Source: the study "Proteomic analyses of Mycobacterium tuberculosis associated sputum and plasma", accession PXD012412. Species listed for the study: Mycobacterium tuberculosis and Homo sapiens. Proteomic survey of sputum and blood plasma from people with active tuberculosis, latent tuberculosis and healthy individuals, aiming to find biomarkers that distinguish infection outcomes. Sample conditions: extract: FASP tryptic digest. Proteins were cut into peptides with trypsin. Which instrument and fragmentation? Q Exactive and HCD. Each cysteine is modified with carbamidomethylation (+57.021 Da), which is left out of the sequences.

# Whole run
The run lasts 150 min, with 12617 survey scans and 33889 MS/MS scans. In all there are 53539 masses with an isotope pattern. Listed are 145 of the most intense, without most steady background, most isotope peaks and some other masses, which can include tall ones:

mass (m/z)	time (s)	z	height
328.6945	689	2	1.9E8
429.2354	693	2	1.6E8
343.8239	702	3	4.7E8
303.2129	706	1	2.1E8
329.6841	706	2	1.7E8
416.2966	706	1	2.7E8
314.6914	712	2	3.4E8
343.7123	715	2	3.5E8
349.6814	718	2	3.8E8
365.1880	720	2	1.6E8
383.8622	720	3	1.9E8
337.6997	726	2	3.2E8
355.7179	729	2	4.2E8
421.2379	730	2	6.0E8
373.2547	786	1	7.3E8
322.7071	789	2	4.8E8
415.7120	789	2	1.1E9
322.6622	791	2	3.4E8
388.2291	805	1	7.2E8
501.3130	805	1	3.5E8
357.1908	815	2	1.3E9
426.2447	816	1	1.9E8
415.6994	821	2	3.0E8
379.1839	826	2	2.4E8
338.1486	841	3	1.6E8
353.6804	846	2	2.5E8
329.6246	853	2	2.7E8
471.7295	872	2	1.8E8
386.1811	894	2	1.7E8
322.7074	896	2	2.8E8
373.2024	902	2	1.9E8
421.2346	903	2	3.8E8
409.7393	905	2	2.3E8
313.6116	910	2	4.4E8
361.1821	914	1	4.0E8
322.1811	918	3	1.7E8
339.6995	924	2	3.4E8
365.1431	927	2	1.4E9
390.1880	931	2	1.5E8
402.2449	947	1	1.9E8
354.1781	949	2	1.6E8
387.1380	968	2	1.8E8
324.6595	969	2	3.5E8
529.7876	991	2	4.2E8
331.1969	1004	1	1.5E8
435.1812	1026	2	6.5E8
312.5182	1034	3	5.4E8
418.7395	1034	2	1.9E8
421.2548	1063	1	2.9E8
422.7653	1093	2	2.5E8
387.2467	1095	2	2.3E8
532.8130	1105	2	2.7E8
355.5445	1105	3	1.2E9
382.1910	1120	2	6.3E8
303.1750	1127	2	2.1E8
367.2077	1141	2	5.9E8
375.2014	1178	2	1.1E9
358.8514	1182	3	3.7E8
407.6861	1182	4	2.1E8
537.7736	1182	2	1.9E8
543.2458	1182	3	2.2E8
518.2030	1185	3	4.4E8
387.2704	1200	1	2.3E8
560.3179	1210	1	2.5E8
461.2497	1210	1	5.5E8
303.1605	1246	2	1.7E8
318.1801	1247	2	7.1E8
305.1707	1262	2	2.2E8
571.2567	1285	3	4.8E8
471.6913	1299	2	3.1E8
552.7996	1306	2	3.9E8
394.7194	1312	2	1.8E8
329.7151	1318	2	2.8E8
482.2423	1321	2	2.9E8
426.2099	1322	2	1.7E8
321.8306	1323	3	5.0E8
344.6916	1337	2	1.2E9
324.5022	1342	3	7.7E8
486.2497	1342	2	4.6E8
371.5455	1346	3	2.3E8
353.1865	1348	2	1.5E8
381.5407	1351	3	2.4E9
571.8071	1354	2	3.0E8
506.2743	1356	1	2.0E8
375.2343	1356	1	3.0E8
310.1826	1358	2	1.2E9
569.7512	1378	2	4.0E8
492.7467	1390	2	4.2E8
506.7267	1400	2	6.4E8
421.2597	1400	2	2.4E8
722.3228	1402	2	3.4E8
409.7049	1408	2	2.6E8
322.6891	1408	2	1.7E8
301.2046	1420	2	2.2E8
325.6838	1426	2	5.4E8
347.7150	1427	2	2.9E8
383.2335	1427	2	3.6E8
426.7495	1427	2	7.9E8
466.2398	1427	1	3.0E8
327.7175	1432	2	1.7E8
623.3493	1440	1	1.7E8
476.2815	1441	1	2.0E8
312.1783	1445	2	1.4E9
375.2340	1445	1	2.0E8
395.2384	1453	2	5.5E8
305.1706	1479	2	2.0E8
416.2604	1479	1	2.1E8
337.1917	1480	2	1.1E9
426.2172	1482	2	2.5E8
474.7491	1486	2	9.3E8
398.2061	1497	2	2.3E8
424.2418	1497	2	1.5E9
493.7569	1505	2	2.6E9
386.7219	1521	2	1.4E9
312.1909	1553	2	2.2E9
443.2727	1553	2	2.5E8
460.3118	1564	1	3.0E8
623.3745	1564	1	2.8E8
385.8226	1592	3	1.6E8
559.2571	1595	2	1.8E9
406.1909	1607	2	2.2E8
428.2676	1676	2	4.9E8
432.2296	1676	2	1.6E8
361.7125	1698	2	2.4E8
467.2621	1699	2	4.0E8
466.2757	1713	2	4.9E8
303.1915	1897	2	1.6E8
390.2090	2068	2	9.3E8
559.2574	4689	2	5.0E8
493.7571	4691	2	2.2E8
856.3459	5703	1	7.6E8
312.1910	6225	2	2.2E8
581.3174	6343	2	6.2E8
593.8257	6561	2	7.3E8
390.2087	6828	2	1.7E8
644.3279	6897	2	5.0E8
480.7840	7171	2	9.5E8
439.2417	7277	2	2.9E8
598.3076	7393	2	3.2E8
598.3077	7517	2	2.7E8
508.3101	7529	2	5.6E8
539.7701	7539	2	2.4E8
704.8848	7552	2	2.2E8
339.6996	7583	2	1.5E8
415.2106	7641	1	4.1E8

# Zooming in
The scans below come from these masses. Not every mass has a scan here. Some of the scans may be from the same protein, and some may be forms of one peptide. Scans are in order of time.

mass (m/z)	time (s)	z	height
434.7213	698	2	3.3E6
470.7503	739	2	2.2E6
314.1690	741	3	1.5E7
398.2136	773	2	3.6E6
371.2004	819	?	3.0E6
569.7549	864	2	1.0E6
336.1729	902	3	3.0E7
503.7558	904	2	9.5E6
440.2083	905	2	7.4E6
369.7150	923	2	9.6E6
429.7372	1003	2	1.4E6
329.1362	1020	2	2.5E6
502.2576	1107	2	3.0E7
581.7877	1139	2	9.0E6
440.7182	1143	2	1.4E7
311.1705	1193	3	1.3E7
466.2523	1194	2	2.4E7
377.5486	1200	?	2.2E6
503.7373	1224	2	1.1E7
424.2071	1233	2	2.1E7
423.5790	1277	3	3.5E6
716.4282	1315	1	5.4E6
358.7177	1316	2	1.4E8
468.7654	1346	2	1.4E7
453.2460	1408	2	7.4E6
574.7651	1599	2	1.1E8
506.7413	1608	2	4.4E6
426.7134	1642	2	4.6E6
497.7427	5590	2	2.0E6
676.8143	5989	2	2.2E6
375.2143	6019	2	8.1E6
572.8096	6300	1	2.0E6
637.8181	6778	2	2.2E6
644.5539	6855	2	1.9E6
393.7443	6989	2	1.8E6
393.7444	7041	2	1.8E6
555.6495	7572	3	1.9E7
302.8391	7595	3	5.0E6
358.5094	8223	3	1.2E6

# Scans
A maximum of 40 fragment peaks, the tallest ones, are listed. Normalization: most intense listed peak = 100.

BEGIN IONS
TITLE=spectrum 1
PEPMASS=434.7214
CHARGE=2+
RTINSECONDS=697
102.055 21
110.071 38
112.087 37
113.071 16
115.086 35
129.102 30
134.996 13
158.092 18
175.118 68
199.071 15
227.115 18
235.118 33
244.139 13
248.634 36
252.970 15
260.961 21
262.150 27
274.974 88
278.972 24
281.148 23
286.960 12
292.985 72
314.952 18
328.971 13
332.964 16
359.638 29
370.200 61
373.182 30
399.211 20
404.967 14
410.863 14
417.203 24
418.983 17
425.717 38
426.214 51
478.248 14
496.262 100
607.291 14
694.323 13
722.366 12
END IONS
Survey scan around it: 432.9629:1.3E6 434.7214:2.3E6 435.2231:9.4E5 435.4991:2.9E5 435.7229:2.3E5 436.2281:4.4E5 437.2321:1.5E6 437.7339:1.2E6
Labelled peaks: {"y1": 175.12, "y2": 262.15, "y3": 399.21, "y4": 496.26, "y4++": 248.63, "y6++": 370.20, "b3": 373.18, "b5": 607.29, "b6": 694.32, "y1-NH3": 158.09, "y2-H2O": 244.14, "y4-H2O": 478.25, "y6-NH3": 722.37, "b2-H2O": 199.07, "a1": 102.06, "prec-H2O++": 425.72, "int(PH)": 235.12, "imm(H)": 110.07, "imm(R-NH3)": 112.09}
What it could be:
* ESRPHSR: firm, 98%

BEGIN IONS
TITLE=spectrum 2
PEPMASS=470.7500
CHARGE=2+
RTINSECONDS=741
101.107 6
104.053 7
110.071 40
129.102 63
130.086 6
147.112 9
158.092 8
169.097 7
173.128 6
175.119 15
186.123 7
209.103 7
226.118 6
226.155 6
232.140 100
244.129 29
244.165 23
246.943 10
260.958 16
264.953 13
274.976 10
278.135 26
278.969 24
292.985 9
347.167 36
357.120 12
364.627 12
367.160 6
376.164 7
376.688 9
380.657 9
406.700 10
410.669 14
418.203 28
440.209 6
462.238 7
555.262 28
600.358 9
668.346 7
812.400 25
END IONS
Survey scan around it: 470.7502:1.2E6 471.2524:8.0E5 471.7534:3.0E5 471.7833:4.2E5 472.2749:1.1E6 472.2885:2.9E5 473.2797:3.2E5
Labelled peaks: {"y1": 175.12, "y2": 232.14, "y3": 347.17, "y4": 418.20, "y5": 555.26, "y5++": 278.14, "y6": 668.35, "y8": 812.40, "y8++": 406.70, "b2": 186.12, "y1-NH3": 158.09, "b2-NH3": 169.10, "a1": 101.11, "prec-NH3++": 462.24, "int(HA)": 209.10, "imm(H)": 110.07}
What it could be:
* KGSLHAN(deam)GR: firm, 99%

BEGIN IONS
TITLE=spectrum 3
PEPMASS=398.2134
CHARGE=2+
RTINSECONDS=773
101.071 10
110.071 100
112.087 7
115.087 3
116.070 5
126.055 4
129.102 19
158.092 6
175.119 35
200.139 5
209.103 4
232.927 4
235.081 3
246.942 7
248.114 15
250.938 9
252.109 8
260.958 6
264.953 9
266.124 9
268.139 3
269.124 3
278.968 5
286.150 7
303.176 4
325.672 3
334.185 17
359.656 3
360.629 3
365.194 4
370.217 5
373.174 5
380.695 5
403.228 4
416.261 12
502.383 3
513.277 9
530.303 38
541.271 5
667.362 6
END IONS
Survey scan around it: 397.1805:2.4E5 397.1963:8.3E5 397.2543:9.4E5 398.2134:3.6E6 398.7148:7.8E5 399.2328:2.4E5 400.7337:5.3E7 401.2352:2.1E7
Labelled peaks: {"y1": 175.12, "y2": 303.18, "y3": 416.26, "y4": 530.30, "y5": 667.36, "y5++": 334.19, "b3": 266.12, "y1-NH3": 158.09, "y2-NH3": 286.15, "y4-NH3": 513.28, "y5-NH3++": 325.67, "b3-H2O": 248.11, "a2": 101.07, "int(AH)": 209.10, "int(HN)": 252.11, "int(HNI)": 365.19, "imm(H)": 110.07, "imm(R-NH3)": 112.09}
What it could be:
* GAHNIQR: firm, 99%

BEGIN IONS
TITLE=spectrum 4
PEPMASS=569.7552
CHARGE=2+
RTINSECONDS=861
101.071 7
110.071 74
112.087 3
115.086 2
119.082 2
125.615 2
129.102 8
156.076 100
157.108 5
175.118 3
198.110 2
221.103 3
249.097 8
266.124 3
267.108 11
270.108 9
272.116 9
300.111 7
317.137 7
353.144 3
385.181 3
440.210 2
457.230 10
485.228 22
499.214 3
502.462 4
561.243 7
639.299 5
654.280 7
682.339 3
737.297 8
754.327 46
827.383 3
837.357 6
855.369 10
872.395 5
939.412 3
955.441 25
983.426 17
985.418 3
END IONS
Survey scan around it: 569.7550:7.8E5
Labelled peaks: {"y1": 156.08, "y3": 385.18, "y6": 654.28, "b2": 317.14, "b4": 485.23, "b6": 639.30, "b7": 754.33, "b8": 855.37, "b9": 983.43, "y2-H2O": 266.12, "y2-NH3": 267.11, "b2-NH3": 300.11, "b7-NH3": 737.30, "b8-H2O": 837.36, "a4": 457.23, "a8": 827.38, "a9": 955.44, "prec-NH3++": 561.24, "int(PGD)": 270.11, "int(PGDTQ)": 499.21, "imm(Q)": 101.07, "imm(H)": 110.07, "imm(R-NH3)": 112.09}
What it could be:
* RCPAPGDTQH: firm, 99%

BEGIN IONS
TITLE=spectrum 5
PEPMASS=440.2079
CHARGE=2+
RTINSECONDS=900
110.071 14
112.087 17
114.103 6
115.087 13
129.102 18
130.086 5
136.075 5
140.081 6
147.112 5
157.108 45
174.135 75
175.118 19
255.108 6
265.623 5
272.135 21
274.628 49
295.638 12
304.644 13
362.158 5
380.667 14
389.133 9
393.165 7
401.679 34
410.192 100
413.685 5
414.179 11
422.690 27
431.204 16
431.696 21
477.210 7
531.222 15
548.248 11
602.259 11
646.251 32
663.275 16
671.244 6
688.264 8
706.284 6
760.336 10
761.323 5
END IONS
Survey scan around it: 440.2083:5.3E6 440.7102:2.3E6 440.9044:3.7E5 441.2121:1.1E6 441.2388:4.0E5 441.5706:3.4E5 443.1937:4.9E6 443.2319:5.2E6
Labelled peaks: {"y1": 175.12, "y4++": 255.11, "y5++": 304.64, "y6++": 362.16, "b2": 272.14, "y1-H2O": 157.11, "y5-H2O++": 295.64, "y6-NH3": 706.28, "b6-NH3": 688.26, "prec-H2O++": 431.20, "prec-NH3++": 431.70, "imm(R-NH3)": 112.09}
What it could be:
* RDVSCSR: good, 95%

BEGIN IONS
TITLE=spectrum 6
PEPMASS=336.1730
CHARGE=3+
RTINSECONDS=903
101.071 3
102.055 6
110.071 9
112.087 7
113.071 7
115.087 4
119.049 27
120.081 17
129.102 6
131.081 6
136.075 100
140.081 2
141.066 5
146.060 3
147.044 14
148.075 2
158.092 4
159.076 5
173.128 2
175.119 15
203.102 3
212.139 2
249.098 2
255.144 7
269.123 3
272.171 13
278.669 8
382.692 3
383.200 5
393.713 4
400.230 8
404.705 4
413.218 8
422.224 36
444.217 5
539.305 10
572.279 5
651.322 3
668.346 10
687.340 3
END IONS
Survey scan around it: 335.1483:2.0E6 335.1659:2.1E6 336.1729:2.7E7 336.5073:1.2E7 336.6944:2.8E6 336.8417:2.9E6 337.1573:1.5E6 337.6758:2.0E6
Labelled peaks: {"y1": 175.12, "y2": 272.17, "y3": 400.23, "y4++": 278.67, "y6++": 393.71, "y7++": 422.22, "y1-NH3": 158.09, "y2-NH3": 255.14, "y3-NH3": 383.20, "y4-NH3": 539.31, "y5-NH3": 668.35, "y7-H2O++": 413.22, "int(GT-CO)": 131.08, "int(GT-H2O)": 141.07, "int(GT)": 159.08, "int(GTER)": 444.22, "imm(Q)": 101.07, "imm(E)": 102.06, "imm(R-NH3)": 112.09, "imm(Y)": 136.08}
What it could be:
* YGTERQPR: firm, 99%

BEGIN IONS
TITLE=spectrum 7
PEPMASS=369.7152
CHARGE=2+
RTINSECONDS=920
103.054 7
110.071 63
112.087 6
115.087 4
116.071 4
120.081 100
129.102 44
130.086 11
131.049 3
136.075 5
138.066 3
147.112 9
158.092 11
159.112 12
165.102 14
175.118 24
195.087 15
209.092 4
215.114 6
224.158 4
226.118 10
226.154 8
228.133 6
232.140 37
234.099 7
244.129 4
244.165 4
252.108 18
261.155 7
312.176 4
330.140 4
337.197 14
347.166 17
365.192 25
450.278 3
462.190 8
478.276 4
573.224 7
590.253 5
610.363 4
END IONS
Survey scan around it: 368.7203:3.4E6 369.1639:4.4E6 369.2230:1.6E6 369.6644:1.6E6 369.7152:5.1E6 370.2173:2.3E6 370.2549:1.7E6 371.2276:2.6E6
Labelled peaks: {"y1": 147.11, "y2": 261.16, "y4++": 244.17, "b2": 195.09, "b3": 252.11, "b4": 365.19, "b5": 478.28, "y1-H2O": 129.10, "y1-NH3": 130.09, "y2-NH3": 244.13, "b3-H2O": 234.10, "a4": 337.20, "a5": 450.28, "int(GGL)": 228.13, "imm(H)": 110.07}
What it could be:
* HGGLINK: firm, 98%

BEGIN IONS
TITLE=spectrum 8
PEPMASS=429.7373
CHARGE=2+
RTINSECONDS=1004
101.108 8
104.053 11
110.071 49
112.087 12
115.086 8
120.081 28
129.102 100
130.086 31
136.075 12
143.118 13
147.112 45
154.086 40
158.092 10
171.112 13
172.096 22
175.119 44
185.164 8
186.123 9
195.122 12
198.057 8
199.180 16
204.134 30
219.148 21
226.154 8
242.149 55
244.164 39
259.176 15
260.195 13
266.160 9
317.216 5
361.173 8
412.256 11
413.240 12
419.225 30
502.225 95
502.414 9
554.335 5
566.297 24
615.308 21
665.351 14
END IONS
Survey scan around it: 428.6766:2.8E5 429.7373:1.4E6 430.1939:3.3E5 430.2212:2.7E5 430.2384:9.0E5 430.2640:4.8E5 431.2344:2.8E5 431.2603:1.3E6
Labelled peaks: {"y1": 147.11, "y2": 244.16, "b4": 502.23, "b5": 615.31, "y1-H2O": 129.10, "y1-NH3": 130.09, "y2-H2O": 226.15, "imm(K)": 101.11, "imm(R-NH3)": 112.09}
What it could be:
* RTEDLPK: good, 95%

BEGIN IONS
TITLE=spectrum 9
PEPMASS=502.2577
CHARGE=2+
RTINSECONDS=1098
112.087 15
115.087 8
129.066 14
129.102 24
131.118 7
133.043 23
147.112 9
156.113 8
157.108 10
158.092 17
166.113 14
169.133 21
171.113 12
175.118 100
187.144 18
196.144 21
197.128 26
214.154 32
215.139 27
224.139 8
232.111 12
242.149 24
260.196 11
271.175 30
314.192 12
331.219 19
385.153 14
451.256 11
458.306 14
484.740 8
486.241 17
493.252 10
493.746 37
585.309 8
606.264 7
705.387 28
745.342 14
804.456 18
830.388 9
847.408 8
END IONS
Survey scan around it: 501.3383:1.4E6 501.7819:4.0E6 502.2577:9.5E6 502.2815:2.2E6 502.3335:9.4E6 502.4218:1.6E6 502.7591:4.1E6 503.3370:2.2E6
Labelled peaks: {"y1": 175.12, "y2": 331.22, "b2": 242.15, "y1-H2O": 157.11, "y1-NH3": 158.09, "y2-NH3": 314.19, "y4-NH3": 486.24, "y5-NH3": 585.31, "y6-NH3": 745.34, "b2-H2O": 224.14, "b3-NH3": 385.15, "a2": 214.15, "prec-H2O++": 493.25, "prec-NH3++": 493.75, "imm(R-NH3)": 112.09, "imm(C(cam))": 133.04}
What it could be:
* QICVGDRR: tentative, 60%

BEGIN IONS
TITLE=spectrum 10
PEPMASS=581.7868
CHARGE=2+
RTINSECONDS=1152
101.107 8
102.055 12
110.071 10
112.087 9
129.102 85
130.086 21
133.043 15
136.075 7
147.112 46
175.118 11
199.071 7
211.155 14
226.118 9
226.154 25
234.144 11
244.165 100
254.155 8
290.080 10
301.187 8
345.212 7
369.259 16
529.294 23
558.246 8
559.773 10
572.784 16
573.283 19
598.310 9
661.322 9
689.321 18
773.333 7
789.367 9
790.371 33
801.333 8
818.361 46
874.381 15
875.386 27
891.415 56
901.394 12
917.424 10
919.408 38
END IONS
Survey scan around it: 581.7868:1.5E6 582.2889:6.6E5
Labelled peaks: {"y1": 147.11, "y2": 244.17, "y3": 345.21, "b3": 369.26, "b4": 529.29, "b5": 689.32, "b6": 818.36, "b7": 919.41, "y1-H2O": 129.10, "y1-NH3": 130.09, "y2-H2O": 226.15, "b6-NH3": 801.33, "b7-H2O": 901.39, "a5": 661.32, "a6": 790.37, "a7": 891.42, "prec-H2O++": 572.78, "int(CE)": 290.08, "imm(K)": 101.11, "imm(E)": 102.06, "imm(R-NH3)": 112.09, "imm(C(cam))": 133.04, "prec-H2O++ iso1": 573.28}
What it could be:
* RVLCCETPK: firm, 99%

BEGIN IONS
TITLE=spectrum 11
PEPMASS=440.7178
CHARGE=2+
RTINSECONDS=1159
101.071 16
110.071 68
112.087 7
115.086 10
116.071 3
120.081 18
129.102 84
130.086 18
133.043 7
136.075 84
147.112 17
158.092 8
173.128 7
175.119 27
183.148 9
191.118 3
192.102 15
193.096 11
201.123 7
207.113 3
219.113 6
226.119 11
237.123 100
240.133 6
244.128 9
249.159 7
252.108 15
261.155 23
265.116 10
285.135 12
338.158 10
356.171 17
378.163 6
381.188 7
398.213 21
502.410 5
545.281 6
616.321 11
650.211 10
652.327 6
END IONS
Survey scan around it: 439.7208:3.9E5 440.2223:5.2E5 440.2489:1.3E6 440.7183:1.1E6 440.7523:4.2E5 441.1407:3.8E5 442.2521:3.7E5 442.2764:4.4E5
Labelled peaks: {"y1": 147.11, "y2": 261.16, "y3": 398.21, "y4": 545.28, "y5": 616.32, "b2": 265.12, "y1-H2O": 129.10, "y1-NH3": 130.09, "y2-NH3": 244.13, "y3-NH3": 381.19, "a2": 237.12, "int(AF-CO)": 191.12, "int(AF)": 219.11, "int(HN)": 252.11, "int(FH)": 285.14, "int(AFH)": 356.17, "imm(H)": 110.07, "imm(F)": 120.08, "imm(Y)": 136.08}
What it could be:
* TYAFHNK: firm, 99%

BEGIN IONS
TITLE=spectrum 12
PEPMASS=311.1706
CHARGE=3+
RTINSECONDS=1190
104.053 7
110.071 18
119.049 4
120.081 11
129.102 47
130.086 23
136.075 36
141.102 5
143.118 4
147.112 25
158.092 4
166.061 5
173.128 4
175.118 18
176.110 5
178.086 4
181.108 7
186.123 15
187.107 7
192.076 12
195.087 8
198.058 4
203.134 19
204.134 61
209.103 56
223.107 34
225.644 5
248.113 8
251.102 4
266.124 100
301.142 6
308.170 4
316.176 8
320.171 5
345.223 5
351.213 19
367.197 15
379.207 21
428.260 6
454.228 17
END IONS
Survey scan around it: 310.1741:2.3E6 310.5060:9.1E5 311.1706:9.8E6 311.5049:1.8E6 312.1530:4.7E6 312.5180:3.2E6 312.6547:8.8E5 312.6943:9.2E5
Labelled peaks: {"y1": 147.11, "y2": 204.13, "y3": 367.20, "y4": 454.23, "b2": 209.10, "b3": 266.12, "b4": 379.21, "y1-H2O": 129.10, "y1-NH3": 130.09, "y2-H2O": 186.12, "y2-NH3": 187.11, "b3-H2O": 248.11, "a2": 181.11, "a4": 351.21, "int(HG)": 195.09, "int(SY-CO)": 223.11, "int(SY)": 251.10, "int(HGI)": 308.17, "imm(H)": 110.07, "imm(Y)": 136.08}
What it could be:
* AHGIVSYGK: firm, 99%

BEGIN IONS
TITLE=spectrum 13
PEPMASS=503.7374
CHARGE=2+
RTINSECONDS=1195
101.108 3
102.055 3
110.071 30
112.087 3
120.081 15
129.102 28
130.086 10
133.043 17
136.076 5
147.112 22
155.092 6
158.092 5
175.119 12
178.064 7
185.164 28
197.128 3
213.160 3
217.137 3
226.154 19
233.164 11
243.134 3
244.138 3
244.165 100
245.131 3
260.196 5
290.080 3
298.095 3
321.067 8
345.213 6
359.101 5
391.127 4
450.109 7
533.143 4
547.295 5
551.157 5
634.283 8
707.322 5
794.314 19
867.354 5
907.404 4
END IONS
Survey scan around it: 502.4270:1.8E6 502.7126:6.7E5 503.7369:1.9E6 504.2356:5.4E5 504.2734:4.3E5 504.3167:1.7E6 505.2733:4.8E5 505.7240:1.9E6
Against scan 10, this peptide measures about 156.10 Da lighter. Shared peaks include scan 10's y1, y2 and y3. Moved by the same mass: that scan's b3 to 213.16 (b2 here).
Labelled peaks: {"y1": 147.11, "y2": 244.17, "y3": 345.21, "y5": 634.28, "y6": 794.31, "y7": 907.40, "b2": 213.16, "y1-H2O": 129.10, "y1-NH3": 130.09, "y2-H2O": 226.15, "a2": 185.16, "int(CE)": 290.08, "int(CC)": 321.07, "int(CET)": 391.13, "int(CCE)": 450.11, "int(CCET)": 551.16, "imm(K)": 101.11, "imm(E)": 102.06, "imm(C(cam))": 133.04}
What it could be:
* VLCCETPK: firm, 99%

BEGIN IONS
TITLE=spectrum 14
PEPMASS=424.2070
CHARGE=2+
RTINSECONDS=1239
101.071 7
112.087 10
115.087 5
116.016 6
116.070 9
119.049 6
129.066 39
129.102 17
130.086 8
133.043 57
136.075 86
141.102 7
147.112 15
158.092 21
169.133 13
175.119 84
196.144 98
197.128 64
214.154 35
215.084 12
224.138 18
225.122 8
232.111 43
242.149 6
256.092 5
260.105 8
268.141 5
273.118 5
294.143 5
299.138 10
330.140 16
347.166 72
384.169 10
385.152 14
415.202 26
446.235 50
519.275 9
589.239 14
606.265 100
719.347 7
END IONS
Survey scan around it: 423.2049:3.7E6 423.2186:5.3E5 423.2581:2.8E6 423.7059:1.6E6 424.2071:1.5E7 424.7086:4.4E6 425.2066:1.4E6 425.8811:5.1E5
Labelled peaks: {"y1": 175.12, "y3": 347.17, "y4": 446.24, "y5": 606.27, "y6": 719.35, "b2": 242.15, "y1-NH3": 158.09, "y2-NH3": 273.12, "y3-NH3": 330.14, "y5-NH3": 589.24, "b2-H2O": 224.14, "b2-NH3": 225.12, "b3-H2O": 384.17, "b3-NH3": 385.15, "a1": 101.07, "a2": 214.15, "prec-H2O++": 415.20, "int(CV-CO)": 232.11, "int(CV)": 260.11, "imm(R-NH3)": 112.09, "imm(C(cam))": 133.04}
What it could be:
* QICVGDR: firm, 99%

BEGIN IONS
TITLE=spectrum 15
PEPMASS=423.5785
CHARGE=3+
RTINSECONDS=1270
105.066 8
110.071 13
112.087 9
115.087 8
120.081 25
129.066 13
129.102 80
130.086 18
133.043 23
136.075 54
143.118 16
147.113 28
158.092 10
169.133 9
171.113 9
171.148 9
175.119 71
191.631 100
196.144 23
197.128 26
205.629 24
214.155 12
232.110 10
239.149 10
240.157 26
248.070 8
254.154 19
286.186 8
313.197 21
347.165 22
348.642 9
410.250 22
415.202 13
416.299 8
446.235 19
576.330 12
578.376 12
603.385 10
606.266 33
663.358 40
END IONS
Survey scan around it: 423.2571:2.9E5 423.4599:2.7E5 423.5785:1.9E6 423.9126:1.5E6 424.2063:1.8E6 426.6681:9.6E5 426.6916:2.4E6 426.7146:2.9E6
Labelled peaks: {"y1": 175.12, "y3": 416.30, "y4": 576.33, "y5": 663.36, "b3": 313.20, "b4": 410.25, "b4++": 205.63, "b5++": 254.15, "y1-NH3": 158.09, "y2-NH3": 286.19, "b2-NH3": 239.15, "b2-NH3++": 120.08, "imm(R-NH3)": 112.09, "imm(C(cam))": 133.04}
What it could be:
* VRGPPVSCIKR: firm, 99%

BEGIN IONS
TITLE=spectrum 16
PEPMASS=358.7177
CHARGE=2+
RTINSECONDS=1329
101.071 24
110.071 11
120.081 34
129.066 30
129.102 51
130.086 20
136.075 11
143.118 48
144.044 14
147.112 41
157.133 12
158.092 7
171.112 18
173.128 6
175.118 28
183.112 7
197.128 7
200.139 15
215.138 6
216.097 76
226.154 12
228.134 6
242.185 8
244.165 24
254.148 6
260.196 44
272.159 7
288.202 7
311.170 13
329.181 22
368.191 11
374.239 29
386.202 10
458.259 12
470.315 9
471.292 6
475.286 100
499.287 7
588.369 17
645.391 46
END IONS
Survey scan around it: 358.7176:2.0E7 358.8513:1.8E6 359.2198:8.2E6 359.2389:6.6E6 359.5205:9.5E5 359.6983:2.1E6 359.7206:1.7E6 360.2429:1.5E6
Labelled peaks: {"y1": 147.11, "y2": 260.20, "y3": 374.24, "y4": 475.29, "y5": 588.37, "y6": 645.39, "b2": 129.07, "y1-H2O": 129.10, "y1-NH3": 130.09, "y2-H2O": 242.19, "y4-NH3": 458.26, "a2": 101.07, "int(GI-CO)": 143.12, "int(GI)": 171.11, "int(IT-H2O)": 197.13, "int(NL-CO)": 200.14, "int(IT)": 215.14, "int(TN)": 216.10, "int(NL)": 228.13, "int(GIT-H2O)": 254.15, "int(GIT)": 272.16, "int(ITN-H2O)": 311.17, "int(ITN)": 329.18, "int(GITN)": 386.20}
What it could be:
* AGITNLK: firm, 99%

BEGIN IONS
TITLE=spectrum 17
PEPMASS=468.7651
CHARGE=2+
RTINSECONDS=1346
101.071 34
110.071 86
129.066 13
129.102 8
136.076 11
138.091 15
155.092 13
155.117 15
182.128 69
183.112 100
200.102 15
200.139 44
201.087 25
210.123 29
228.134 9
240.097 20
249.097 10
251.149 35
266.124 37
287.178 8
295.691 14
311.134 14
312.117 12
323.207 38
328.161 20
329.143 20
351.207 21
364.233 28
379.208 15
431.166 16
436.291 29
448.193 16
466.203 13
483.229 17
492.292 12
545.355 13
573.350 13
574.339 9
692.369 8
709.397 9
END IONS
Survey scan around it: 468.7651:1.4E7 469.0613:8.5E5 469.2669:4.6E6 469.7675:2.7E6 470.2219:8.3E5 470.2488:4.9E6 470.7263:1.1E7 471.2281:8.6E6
Labelled peaks: {"y4": 483.23, "y6": 709.40, "b2": 228.13, "y2-H2O": 200.10, "y2-NH3": 201.09, "y3-H2O": 328.16, "y3-NH3": 329.14, "y4-NH3": 466.20, "y6-NH3": 692.37, "b2-H2O": 210.12, "b3-H2O": 323.21, "b4-H2O": 436.29, "b5-H2O": 573.35, "b5-NH3": 574.34, "b5-H2O++": 287.18, "b6-H2O++": 351.21, "a1": 101.07, "a2": 200.14, "int(LH)": 251.15, "int(HQ)": 266.12, "int(LLH)": 364.23, "int(LHQ)": 379.21, "int(LLHQ)": 492.29, "imm(H)": 110.07}
What it could be:
* QVLLHQQA: tentative, 60%

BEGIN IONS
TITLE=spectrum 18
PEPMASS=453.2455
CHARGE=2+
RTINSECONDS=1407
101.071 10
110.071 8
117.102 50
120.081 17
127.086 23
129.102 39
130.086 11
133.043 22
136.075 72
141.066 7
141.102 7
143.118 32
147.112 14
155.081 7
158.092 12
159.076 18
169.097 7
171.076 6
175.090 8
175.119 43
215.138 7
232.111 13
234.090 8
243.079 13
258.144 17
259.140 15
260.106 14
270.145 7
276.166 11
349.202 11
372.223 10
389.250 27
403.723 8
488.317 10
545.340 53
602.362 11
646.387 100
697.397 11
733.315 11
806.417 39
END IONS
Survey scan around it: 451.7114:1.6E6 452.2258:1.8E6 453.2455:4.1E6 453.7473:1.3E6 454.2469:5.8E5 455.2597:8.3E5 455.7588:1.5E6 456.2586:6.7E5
Labelled peaks: {"y1": 175.12, "y2": 276.17, "y3": 389.25, "y4": 488.32, "y5": 545.34, "y6": 646.39, "y7": 806.42, "b2": 260.11, "y1-NH3": 158.09, "y2-NH3": 259.14, "y3-NH3": 372.22, "a2": 232.11, "int(TG-H2O)": 141.07, "int(TG)": 159.08, "int(LT)": 215.14, "int(TGV)": 258.14, "imm(C(cam))": 133.04}
What it could be:
* VCTGVLTR: firm, 99%

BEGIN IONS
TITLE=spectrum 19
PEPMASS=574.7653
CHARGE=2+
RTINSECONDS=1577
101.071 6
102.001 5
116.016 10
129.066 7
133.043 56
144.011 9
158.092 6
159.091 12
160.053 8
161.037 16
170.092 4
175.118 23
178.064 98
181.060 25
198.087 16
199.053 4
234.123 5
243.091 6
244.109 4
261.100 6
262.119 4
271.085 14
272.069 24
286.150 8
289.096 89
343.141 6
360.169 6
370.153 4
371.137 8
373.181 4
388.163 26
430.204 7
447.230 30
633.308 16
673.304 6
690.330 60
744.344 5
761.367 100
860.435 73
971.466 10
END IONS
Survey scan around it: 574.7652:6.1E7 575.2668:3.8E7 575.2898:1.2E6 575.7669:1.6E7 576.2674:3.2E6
Labelled peaks: {"y1": 175.12, "y4": 447.23, "y5": 633.31, "y6": 690.33, "y7": 761.37, "y8": 860.44, "b2": 289.10, "b3": 388.16, "y1-NH3": 158.09, "y2-NH3": 286.15, "y3-NH3": 373.18, "y4-NH3": 430.20, "y6-NH3": 673.30, "y7-NH3": 744.34, "y9-NH3": 971.47, "b2-H2O": 271.09, "b2-NH3": 272.07, "b3-H2O": 370.15, "b3-NH3": 371.14, "a1": 133.04, "a2": 261.10, "a3": 360.17, "int(AG)": 129.07, "int(GW)": 244.11, "imm(Q)": 101.07, "imm(W)": 159.09}
What it could be:
* CQVAGWGSQR: firm, 99%

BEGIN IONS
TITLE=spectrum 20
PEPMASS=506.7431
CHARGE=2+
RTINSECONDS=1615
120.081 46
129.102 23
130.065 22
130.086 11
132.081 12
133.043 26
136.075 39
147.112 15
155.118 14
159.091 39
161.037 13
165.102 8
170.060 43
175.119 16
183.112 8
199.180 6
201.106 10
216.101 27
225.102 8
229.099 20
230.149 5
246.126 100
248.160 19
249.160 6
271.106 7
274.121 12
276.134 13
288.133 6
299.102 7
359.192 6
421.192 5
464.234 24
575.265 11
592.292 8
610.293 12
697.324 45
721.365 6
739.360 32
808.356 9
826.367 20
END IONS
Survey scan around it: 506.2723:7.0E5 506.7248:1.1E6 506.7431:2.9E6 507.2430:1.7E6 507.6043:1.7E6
Labelled peaks: {"y1": 147.11, "y2": 248.16, "y4": 464.23, "y5": 592.29, "y6": 739.36, "b2": 274.12, "b3": 421.19, "y1-H2O": 129.10, "y1-NH3": 130.09, "y2-H2O": 230.15, "y3-H2O": 359.19, "y5-NH3": 575.27, "y5-NH3++": 288.13, "a1": 133.04, "a2": 246.13, "int(FQ)": 276.13, "imm(F)": 120.08}
What it could be:
* CLFQSETK: firm, 99%

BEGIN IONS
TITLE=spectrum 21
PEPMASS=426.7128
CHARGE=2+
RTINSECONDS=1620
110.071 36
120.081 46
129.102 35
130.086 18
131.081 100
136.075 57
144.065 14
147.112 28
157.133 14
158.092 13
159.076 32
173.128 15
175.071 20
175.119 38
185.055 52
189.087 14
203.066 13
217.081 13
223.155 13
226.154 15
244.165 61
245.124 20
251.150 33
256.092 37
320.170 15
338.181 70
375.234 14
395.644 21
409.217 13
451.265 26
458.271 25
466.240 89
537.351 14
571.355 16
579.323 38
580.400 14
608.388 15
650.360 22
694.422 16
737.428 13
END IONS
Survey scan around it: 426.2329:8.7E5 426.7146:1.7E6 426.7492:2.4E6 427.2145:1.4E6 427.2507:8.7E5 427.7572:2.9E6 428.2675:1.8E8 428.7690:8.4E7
Labelled peaks: {"y1": 175.12, "y3": 409.22, "y4": 466.24, "y5": 579.32, "y6": 650.36, "b2": 203.07, "y1-NH3": 158.09, "y2-NH3": 245.12, "b2-H2O": 185.06, "b3-H2O": 256.09, "a2": 175.07, "imm(F)": 120.08}
What it could be:
* DSAIGFSR: firm, 99%

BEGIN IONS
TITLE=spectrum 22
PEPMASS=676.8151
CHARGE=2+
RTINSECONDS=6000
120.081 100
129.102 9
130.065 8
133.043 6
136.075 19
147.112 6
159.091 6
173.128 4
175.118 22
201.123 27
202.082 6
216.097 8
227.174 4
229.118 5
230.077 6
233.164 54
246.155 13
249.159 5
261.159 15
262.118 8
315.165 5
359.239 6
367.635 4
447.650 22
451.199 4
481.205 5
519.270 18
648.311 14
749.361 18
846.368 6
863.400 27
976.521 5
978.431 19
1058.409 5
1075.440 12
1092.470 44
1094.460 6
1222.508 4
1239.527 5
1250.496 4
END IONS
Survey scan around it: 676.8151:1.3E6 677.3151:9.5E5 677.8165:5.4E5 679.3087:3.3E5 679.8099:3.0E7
Labelled peaks: {"y1": 175.12, "y2": 246.16, "y3": 359.24, "y4": 519.27, "y5": 648.31, "y6": 749.36, "y7": 863.40, "y8": 978.43, "y9": 1092.47, "y10": 1239.53, "b2": 261.16, "y7-NH3": 846.37, "y8-NH3++": 481.21, "y9-NH3": 1075.44, "y10-NH3": 1222.51, "a2": 233.16, "int(ND-CO)": 202.08, "int(NT)": 216.10, "int(ND)": 230.08, "int(FN)": 262.12, "imm(F)": 120.08, "imm(C(cam))": 133.04}
What it could be:
* LFNDNTECLAR: firm, 99%

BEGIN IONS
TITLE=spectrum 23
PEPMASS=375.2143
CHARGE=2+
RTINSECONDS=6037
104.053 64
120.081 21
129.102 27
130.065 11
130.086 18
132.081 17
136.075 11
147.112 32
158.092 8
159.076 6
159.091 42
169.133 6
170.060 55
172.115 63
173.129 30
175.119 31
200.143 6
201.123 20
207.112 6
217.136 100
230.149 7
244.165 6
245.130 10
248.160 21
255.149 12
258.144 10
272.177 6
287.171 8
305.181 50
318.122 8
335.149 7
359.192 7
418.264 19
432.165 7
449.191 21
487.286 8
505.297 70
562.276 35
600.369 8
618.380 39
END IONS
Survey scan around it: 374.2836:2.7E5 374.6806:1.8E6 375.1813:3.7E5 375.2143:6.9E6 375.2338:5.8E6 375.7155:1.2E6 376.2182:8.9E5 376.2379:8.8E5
Labelled peaks: {"y1": 147.11, "y2": 248.16, "y4": 418.26, "y5": 505.30, "y6": 618.38, "b2": 245.13, "y1-H2O": 129.10, "y1-NH3": 130.09, "y2-H2O": 230.15, "y4-NH3++": 201.12, "y5-H2O": 487.29, "y6-H2O": 600.37, "a2": 217.14, "int(LSG)": 258.14, "int(SGLT)": 359.19, "imm(M)": 104.05}
What it could be:
* MLSGLTK: tentative, 50%
* MISGITK: tentative, 50%
Leucine and isoleucine cannot be told apart here.

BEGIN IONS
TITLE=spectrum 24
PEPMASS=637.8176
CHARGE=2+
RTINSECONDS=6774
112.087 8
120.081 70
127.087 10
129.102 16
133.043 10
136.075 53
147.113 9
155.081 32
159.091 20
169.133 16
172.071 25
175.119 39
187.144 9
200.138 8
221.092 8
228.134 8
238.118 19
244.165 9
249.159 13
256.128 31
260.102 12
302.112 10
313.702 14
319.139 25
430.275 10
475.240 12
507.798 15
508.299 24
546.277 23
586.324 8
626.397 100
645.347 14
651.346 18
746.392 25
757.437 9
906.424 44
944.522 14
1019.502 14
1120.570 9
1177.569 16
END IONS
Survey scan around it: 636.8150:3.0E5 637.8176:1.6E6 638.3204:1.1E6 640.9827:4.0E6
Labelled peaks: {"y1": 175.12, "y4": 475.24, "y5": 546.28, "y6": 645.35, "y7": 746.39, "y8": 906.42, "y9": 1019.50, "y11": 1177.57, "b2": 155.08, "b3": 256.13, "b3-H2O": 238.12, "a2": 127.09, "a3": 228.13, "imm(R-NH3)": 112.09, "imm(C(cam))": 133.04, "imm(W)": 159.09}
What it could be:
* PGTLCTVAGWGR: firm, 99%

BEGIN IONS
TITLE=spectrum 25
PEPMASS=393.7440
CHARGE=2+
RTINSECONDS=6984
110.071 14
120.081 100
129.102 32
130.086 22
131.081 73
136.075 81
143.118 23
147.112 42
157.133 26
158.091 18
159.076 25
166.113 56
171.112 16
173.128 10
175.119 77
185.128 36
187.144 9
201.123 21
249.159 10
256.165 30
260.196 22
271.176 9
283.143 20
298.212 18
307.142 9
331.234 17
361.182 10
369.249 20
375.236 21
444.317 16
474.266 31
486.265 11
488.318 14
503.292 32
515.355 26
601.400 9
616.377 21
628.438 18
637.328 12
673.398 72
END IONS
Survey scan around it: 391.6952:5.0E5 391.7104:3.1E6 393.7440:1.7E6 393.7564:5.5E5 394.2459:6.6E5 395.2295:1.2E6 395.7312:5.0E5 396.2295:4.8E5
Labelled peaks: {"y1": 175.12, "y3": 375.24, "y4": 503.29, "y5": 616.38, "y6": 673.40, "b2": 171.11, "y1-NH3": 158.09, "y2-NH3": 271.18, "y4-NH3": 486.27, "a2": 143.12}
What it could be:
* LGLQSLR: good, 90%

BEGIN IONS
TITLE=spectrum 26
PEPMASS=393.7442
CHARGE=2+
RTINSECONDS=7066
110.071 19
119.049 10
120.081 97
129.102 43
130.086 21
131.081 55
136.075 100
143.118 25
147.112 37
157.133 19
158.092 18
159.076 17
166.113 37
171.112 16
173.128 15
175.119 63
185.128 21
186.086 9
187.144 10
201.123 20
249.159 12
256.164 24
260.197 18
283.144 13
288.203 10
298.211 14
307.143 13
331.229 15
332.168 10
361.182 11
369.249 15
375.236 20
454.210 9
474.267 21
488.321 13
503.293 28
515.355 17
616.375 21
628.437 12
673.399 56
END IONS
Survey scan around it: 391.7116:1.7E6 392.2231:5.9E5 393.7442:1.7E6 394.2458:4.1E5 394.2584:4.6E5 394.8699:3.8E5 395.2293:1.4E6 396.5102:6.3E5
Same precursor as scan 25. Shared peaks include that scan's b2, y1, y3, y4, y5 and y6.
Labelled peaks: {"y1": 175.12, "y2": 288.20, "y3": 375.24, "y4": 503.29, "y5": 616.38, "y6": 673.40, "b2": 171.11, "y1-NH3": 158.09, "a2": 143.12}
What it could be:
* LGLQSLR: good, 90%

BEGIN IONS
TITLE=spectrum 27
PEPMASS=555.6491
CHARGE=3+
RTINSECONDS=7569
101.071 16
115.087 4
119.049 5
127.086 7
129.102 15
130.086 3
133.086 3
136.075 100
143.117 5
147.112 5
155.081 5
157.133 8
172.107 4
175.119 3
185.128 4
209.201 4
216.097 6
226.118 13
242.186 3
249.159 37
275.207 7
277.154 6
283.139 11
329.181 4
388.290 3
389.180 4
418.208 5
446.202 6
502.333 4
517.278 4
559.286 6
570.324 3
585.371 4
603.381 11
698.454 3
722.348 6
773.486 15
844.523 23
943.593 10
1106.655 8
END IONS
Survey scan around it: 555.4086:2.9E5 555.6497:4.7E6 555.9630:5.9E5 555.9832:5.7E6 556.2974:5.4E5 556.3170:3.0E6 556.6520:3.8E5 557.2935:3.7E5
Labelled peaks: {"y1": 147.11, "y2": 275.21, "y3": 388.29, "y4": 502.33, "y5": 603.38, "y7": 773.49, "y8": 844.52, "y9": 943.59, "y10": 1106.66, "b2": 277.15, "b5": 559.29, "b6": 722.35, "y1-H2O": 129.10, "y1-NH3": 130.09, "y5-H2O": 585.37, "y6-H2O": 698.45, "a2": 249.16, "int(GP-CO)": 127.09, "int(GP)": 155.08, "int(TN)": 216.10, "int(PQ)": 226.12, "int(LK)": 242.19, "int(GPQ)": 283.14, "int(ITN)": 329.18, "int(PQY)": 389.18, "int(GPQY)": 446.20, "imm(Q)": 101.07, "imm(Y)": 136.08}
What it could be:
* YLGPQYVAGITNLKK: firm, 99%

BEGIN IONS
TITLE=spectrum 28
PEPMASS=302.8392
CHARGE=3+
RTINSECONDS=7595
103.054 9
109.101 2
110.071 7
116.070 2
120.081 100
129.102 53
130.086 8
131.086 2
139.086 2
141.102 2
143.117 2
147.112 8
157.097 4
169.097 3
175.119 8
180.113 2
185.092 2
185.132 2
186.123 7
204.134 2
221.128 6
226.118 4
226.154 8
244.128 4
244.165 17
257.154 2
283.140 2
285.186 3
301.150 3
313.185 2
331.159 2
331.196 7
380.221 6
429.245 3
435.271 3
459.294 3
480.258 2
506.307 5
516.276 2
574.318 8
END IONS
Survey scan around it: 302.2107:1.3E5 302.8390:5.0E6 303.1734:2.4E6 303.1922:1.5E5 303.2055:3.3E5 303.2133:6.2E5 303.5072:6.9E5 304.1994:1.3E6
Labelled peaks: {"y1": 147.11, "y2": 244.17, "y3": 331.20, "y4": 459.29, "y5": 574.32, "y7++": 380.22, "y1-H2O": 129.10, "y1-NH3": 130.09, "y2-H2O": 226.15, "y3-H2O": 313.19, "y3-H2O++": 157.10, "int(SP)": 185.09, "int(GK)": 186.12, "int(KD)": 244.13, "int(GKD)": 301.15, "int(DKS)": 331.16, "int(GKDK)": 429.25, "imm(F)": 120.08}
What it could be:
* FGKDKSPK: firm, 99%

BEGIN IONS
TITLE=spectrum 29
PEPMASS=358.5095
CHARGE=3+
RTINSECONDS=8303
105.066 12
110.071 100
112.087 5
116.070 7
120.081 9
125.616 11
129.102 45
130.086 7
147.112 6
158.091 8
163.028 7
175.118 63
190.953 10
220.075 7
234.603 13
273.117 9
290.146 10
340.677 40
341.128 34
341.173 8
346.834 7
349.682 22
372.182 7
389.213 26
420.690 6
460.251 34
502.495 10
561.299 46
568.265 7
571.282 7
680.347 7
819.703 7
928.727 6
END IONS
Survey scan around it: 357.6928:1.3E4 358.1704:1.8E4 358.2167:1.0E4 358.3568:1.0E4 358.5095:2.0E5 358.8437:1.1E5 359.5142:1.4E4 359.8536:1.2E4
Labelled peaks: {"y1": 175.12, "y2": 290.15, "y3": 389.21, "y4": 460.25, "y5": 561.30, "y6++": 349.68, "y1-NH3": 158.09, "y2-NH3": 273.12, "y6-H2O": 680.35, "y6-H2O++": 340.68, "y6-NH3++": 341.17, "y7-H2O++": 420.69, "imm(H)": 110.07, "imm(R-NH3)": 112.09}
What it could be:
* KSCHTAVDR: firm, 99%

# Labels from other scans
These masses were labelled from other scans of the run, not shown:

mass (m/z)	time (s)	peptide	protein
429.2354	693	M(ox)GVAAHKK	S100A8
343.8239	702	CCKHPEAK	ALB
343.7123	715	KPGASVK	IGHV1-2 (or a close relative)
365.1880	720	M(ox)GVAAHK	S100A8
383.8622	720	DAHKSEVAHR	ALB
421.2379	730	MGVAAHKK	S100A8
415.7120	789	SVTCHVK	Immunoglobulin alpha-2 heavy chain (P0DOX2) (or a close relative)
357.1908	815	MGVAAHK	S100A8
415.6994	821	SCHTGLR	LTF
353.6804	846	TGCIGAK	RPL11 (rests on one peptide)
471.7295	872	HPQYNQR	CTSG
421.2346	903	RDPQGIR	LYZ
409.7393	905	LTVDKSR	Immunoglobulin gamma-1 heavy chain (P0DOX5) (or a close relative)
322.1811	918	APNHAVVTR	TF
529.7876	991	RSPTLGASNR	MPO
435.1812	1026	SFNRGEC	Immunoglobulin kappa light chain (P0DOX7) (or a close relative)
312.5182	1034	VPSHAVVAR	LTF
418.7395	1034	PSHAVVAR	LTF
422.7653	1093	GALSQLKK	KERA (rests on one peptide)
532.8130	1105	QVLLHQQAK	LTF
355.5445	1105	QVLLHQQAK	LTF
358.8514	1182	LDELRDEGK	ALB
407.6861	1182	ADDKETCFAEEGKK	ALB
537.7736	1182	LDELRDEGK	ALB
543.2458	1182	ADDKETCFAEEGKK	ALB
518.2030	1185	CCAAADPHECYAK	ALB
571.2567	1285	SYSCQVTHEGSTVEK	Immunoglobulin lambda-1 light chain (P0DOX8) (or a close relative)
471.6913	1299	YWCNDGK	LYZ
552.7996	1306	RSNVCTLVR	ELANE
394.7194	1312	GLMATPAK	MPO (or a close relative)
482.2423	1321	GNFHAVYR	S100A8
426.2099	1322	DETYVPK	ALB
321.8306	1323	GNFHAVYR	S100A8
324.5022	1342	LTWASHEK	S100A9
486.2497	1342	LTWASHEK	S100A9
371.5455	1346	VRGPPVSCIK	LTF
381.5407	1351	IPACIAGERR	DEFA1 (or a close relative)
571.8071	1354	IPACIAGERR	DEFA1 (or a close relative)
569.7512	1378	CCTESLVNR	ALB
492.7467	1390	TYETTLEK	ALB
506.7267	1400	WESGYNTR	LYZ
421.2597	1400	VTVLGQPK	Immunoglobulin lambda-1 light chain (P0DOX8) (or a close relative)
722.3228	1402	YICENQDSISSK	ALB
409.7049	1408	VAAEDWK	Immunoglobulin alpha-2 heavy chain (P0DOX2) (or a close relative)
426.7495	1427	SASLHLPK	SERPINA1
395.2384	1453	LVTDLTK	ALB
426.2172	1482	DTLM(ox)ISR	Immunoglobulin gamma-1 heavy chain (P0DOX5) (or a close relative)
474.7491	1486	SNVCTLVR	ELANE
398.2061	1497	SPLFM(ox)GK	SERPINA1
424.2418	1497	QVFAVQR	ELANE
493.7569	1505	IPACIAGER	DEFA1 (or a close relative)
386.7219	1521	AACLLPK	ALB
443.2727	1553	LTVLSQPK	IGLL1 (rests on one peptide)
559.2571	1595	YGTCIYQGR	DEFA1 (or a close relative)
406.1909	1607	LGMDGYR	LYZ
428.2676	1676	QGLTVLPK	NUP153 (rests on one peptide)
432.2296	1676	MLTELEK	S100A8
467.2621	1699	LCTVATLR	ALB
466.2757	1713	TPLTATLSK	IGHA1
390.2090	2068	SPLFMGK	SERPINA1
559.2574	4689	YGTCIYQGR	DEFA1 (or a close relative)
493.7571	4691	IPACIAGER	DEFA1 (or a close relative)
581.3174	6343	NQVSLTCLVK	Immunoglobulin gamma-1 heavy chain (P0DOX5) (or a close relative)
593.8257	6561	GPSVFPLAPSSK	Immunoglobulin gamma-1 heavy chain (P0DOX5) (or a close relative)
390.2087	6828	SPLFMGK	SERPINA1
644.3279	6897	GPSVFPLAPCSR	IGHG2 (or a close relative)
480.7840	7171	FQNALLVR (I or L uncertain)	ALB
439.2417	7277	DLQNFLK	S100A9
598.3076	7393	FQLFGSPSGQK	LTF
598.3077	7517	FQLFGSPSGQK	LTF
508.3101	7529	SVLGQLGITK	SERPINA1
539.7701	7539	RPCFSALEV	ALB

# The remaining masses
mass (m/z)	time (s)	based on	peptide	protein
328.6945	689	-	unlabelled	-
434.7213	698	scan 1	ESRPHSR	CTSG
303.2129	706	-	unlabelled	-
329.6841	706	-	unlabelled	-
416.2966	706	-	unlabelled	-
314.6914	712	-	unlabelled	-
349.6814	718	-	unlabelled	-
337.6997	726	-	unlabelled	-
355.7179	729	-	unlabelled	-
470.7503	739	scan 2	KGSLHAN(deam)GR	CP
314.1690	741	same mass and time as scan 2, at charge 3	KGSLHAN(deam)GR	CP
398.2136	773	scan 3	GAHNIQR	CTSG
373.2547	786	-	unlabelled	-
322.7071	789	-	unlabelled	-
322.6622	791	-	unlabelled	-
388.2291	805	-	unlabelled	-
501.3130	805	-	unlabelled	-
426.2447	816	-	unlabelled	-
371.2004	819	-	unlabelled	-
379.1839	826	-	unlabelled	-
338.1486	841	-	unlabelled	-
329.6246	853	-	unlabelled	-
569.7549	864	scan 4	RCPAPGDTQH	MUC5AC
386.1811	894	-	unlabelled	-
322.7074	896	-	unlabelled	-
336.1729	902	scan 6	YGTERQPR	LTF
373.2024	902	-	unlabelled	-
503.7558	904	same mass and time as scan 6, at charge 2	YGTERQPR	LTF
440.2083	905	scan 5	RDVSCSR	MYADM
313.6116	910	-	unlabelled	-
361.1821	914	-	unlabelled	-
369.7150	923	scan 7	HGGLINK	PFN1 (or a close relative)
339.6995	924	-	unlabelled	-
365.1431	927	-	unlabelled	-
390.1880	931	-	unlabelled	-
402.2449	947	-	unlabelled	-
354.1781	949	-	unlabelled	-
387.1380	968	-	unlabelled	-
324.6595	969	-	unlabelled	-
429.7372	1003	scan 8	RTEDLPK	FCGR3B (or a close relative)
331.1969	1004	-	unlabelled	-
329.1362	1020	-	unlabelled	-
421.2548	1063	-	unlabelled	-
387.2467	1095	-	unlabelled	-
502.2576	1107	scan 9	QICVGDRR (uncertain)	CTSG, if the peptide is right
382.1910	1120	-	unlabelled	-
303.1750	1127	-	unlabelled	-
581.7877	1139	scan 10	RVLCCETPK	MUC5AC
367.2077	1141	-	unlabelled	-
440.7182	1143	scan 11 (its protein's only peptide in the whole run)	TYAFHNK	SERPINB10 (rests on one peptide)
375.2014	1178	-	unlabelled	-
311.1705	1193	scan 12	AHGIVSYGK	CTSG
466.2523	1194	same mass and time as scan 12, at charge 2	AHGIVSYGK	CTSG
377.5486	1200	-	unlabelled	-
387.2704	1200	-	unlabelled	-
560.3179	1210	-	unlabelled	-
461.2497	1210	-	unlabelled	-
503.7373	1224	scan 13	VLCCETPK	MUC5AC
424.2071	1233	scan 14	QICVGDR	CTSG
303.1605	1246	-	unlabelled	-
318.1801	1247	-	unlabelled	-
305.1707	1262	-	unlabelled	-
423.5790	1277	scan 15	VRGPPVSCIKR	LTF
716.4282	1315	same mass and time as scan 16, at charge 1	AGITNLK	LTF
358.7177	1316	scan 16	AGITNLK	LTF
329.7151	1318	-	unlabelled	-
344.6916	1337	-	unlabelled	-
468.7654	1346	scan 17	QVLLHQQA (uncertain)	LTF, if the peptide is right
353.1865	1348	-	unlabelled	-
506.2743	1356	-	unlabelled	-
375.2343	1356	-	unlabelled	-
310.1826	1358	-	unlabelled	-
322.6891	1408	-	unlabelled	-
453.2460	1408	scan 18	VCTGVLTR	AZU1
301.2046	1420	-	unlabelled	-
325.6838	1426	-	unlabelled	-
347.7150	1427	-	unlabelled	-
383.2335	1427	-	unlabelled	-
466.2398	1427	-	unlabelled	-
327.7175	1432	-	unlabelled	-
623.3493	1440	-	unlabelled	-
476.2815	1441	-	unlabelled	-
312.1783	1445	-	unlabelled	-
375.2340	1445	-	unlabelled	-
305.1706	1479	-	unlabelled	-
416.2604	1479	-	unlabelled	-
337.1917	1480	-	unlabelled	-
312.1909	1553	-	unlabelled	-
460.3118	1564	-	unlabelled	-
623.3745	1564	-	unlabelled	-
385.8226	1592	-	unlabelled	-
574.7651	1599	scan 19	CQVAGWGSQR	AZU1
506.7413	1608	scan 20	CLFQSETK	LTF
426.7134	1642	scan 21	DSAIGFSR	LTF
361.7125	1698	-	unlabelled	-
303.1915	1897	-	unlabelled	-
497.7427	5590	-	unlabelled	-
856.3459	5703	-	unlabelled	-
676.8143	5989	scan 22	LFNDNTECLAR	LTF
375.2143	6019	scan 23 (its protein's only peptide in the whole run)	MLSGLTK (I or L uncertain)	ABCA6 (or a close relative) (rests on one peptide)
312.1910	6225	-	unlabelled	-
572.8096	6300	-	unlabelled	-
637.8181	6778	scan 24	PGTLCTVAGWGR	CTSG
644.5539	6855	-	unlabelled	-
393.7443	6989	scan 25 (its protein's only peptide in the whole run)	LGLQSLR	ARF4 (rests on one peptide)
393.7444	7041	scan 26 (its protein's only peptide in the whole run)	LGLQSLR	ARF4 (rests on one peptide)
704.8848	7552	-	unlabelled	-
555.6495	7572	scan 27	YLGPQYVAGITNLKK	LTF
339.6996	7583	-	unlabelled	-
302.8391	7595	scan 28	FGKDKSPK	LTF
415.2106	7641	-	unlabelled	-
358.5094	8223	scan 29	KSCHTAVDR	LTF

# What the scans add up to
- Scans 1, 3, 12, 14 and 24: 5 peptides of Cathepsin G (CTSG, P08311). These scans cover residues 26-32, 75-81, 138-149, 184-190 and 211-219 of its 255 residues. Scan 9 may belong here too.
- Scans 4, 10 and 13: 3 peptides of Mucin-5AC (MUC5AC, P98088). These scans cover residues 2210-2218 and 5618-5627 of its 5654 residues.
- Scans 6, 15, 16, 20, 21, 22, 27, 28 and 29: 9 peptides of Lactotransferrin (LTF, P02788). These scans cover residues 48-58, 101-108, 297-304, 321-328, 476-484, 651-658, 661-671 and 681-695 of its 710 residues. Scan 17 may belong here too.
- Scans 18 and 19: 2 peptides of Azurocidin (AZU1, P20160). These scans cover residues 149-158 and 185-192 of its 251 residues.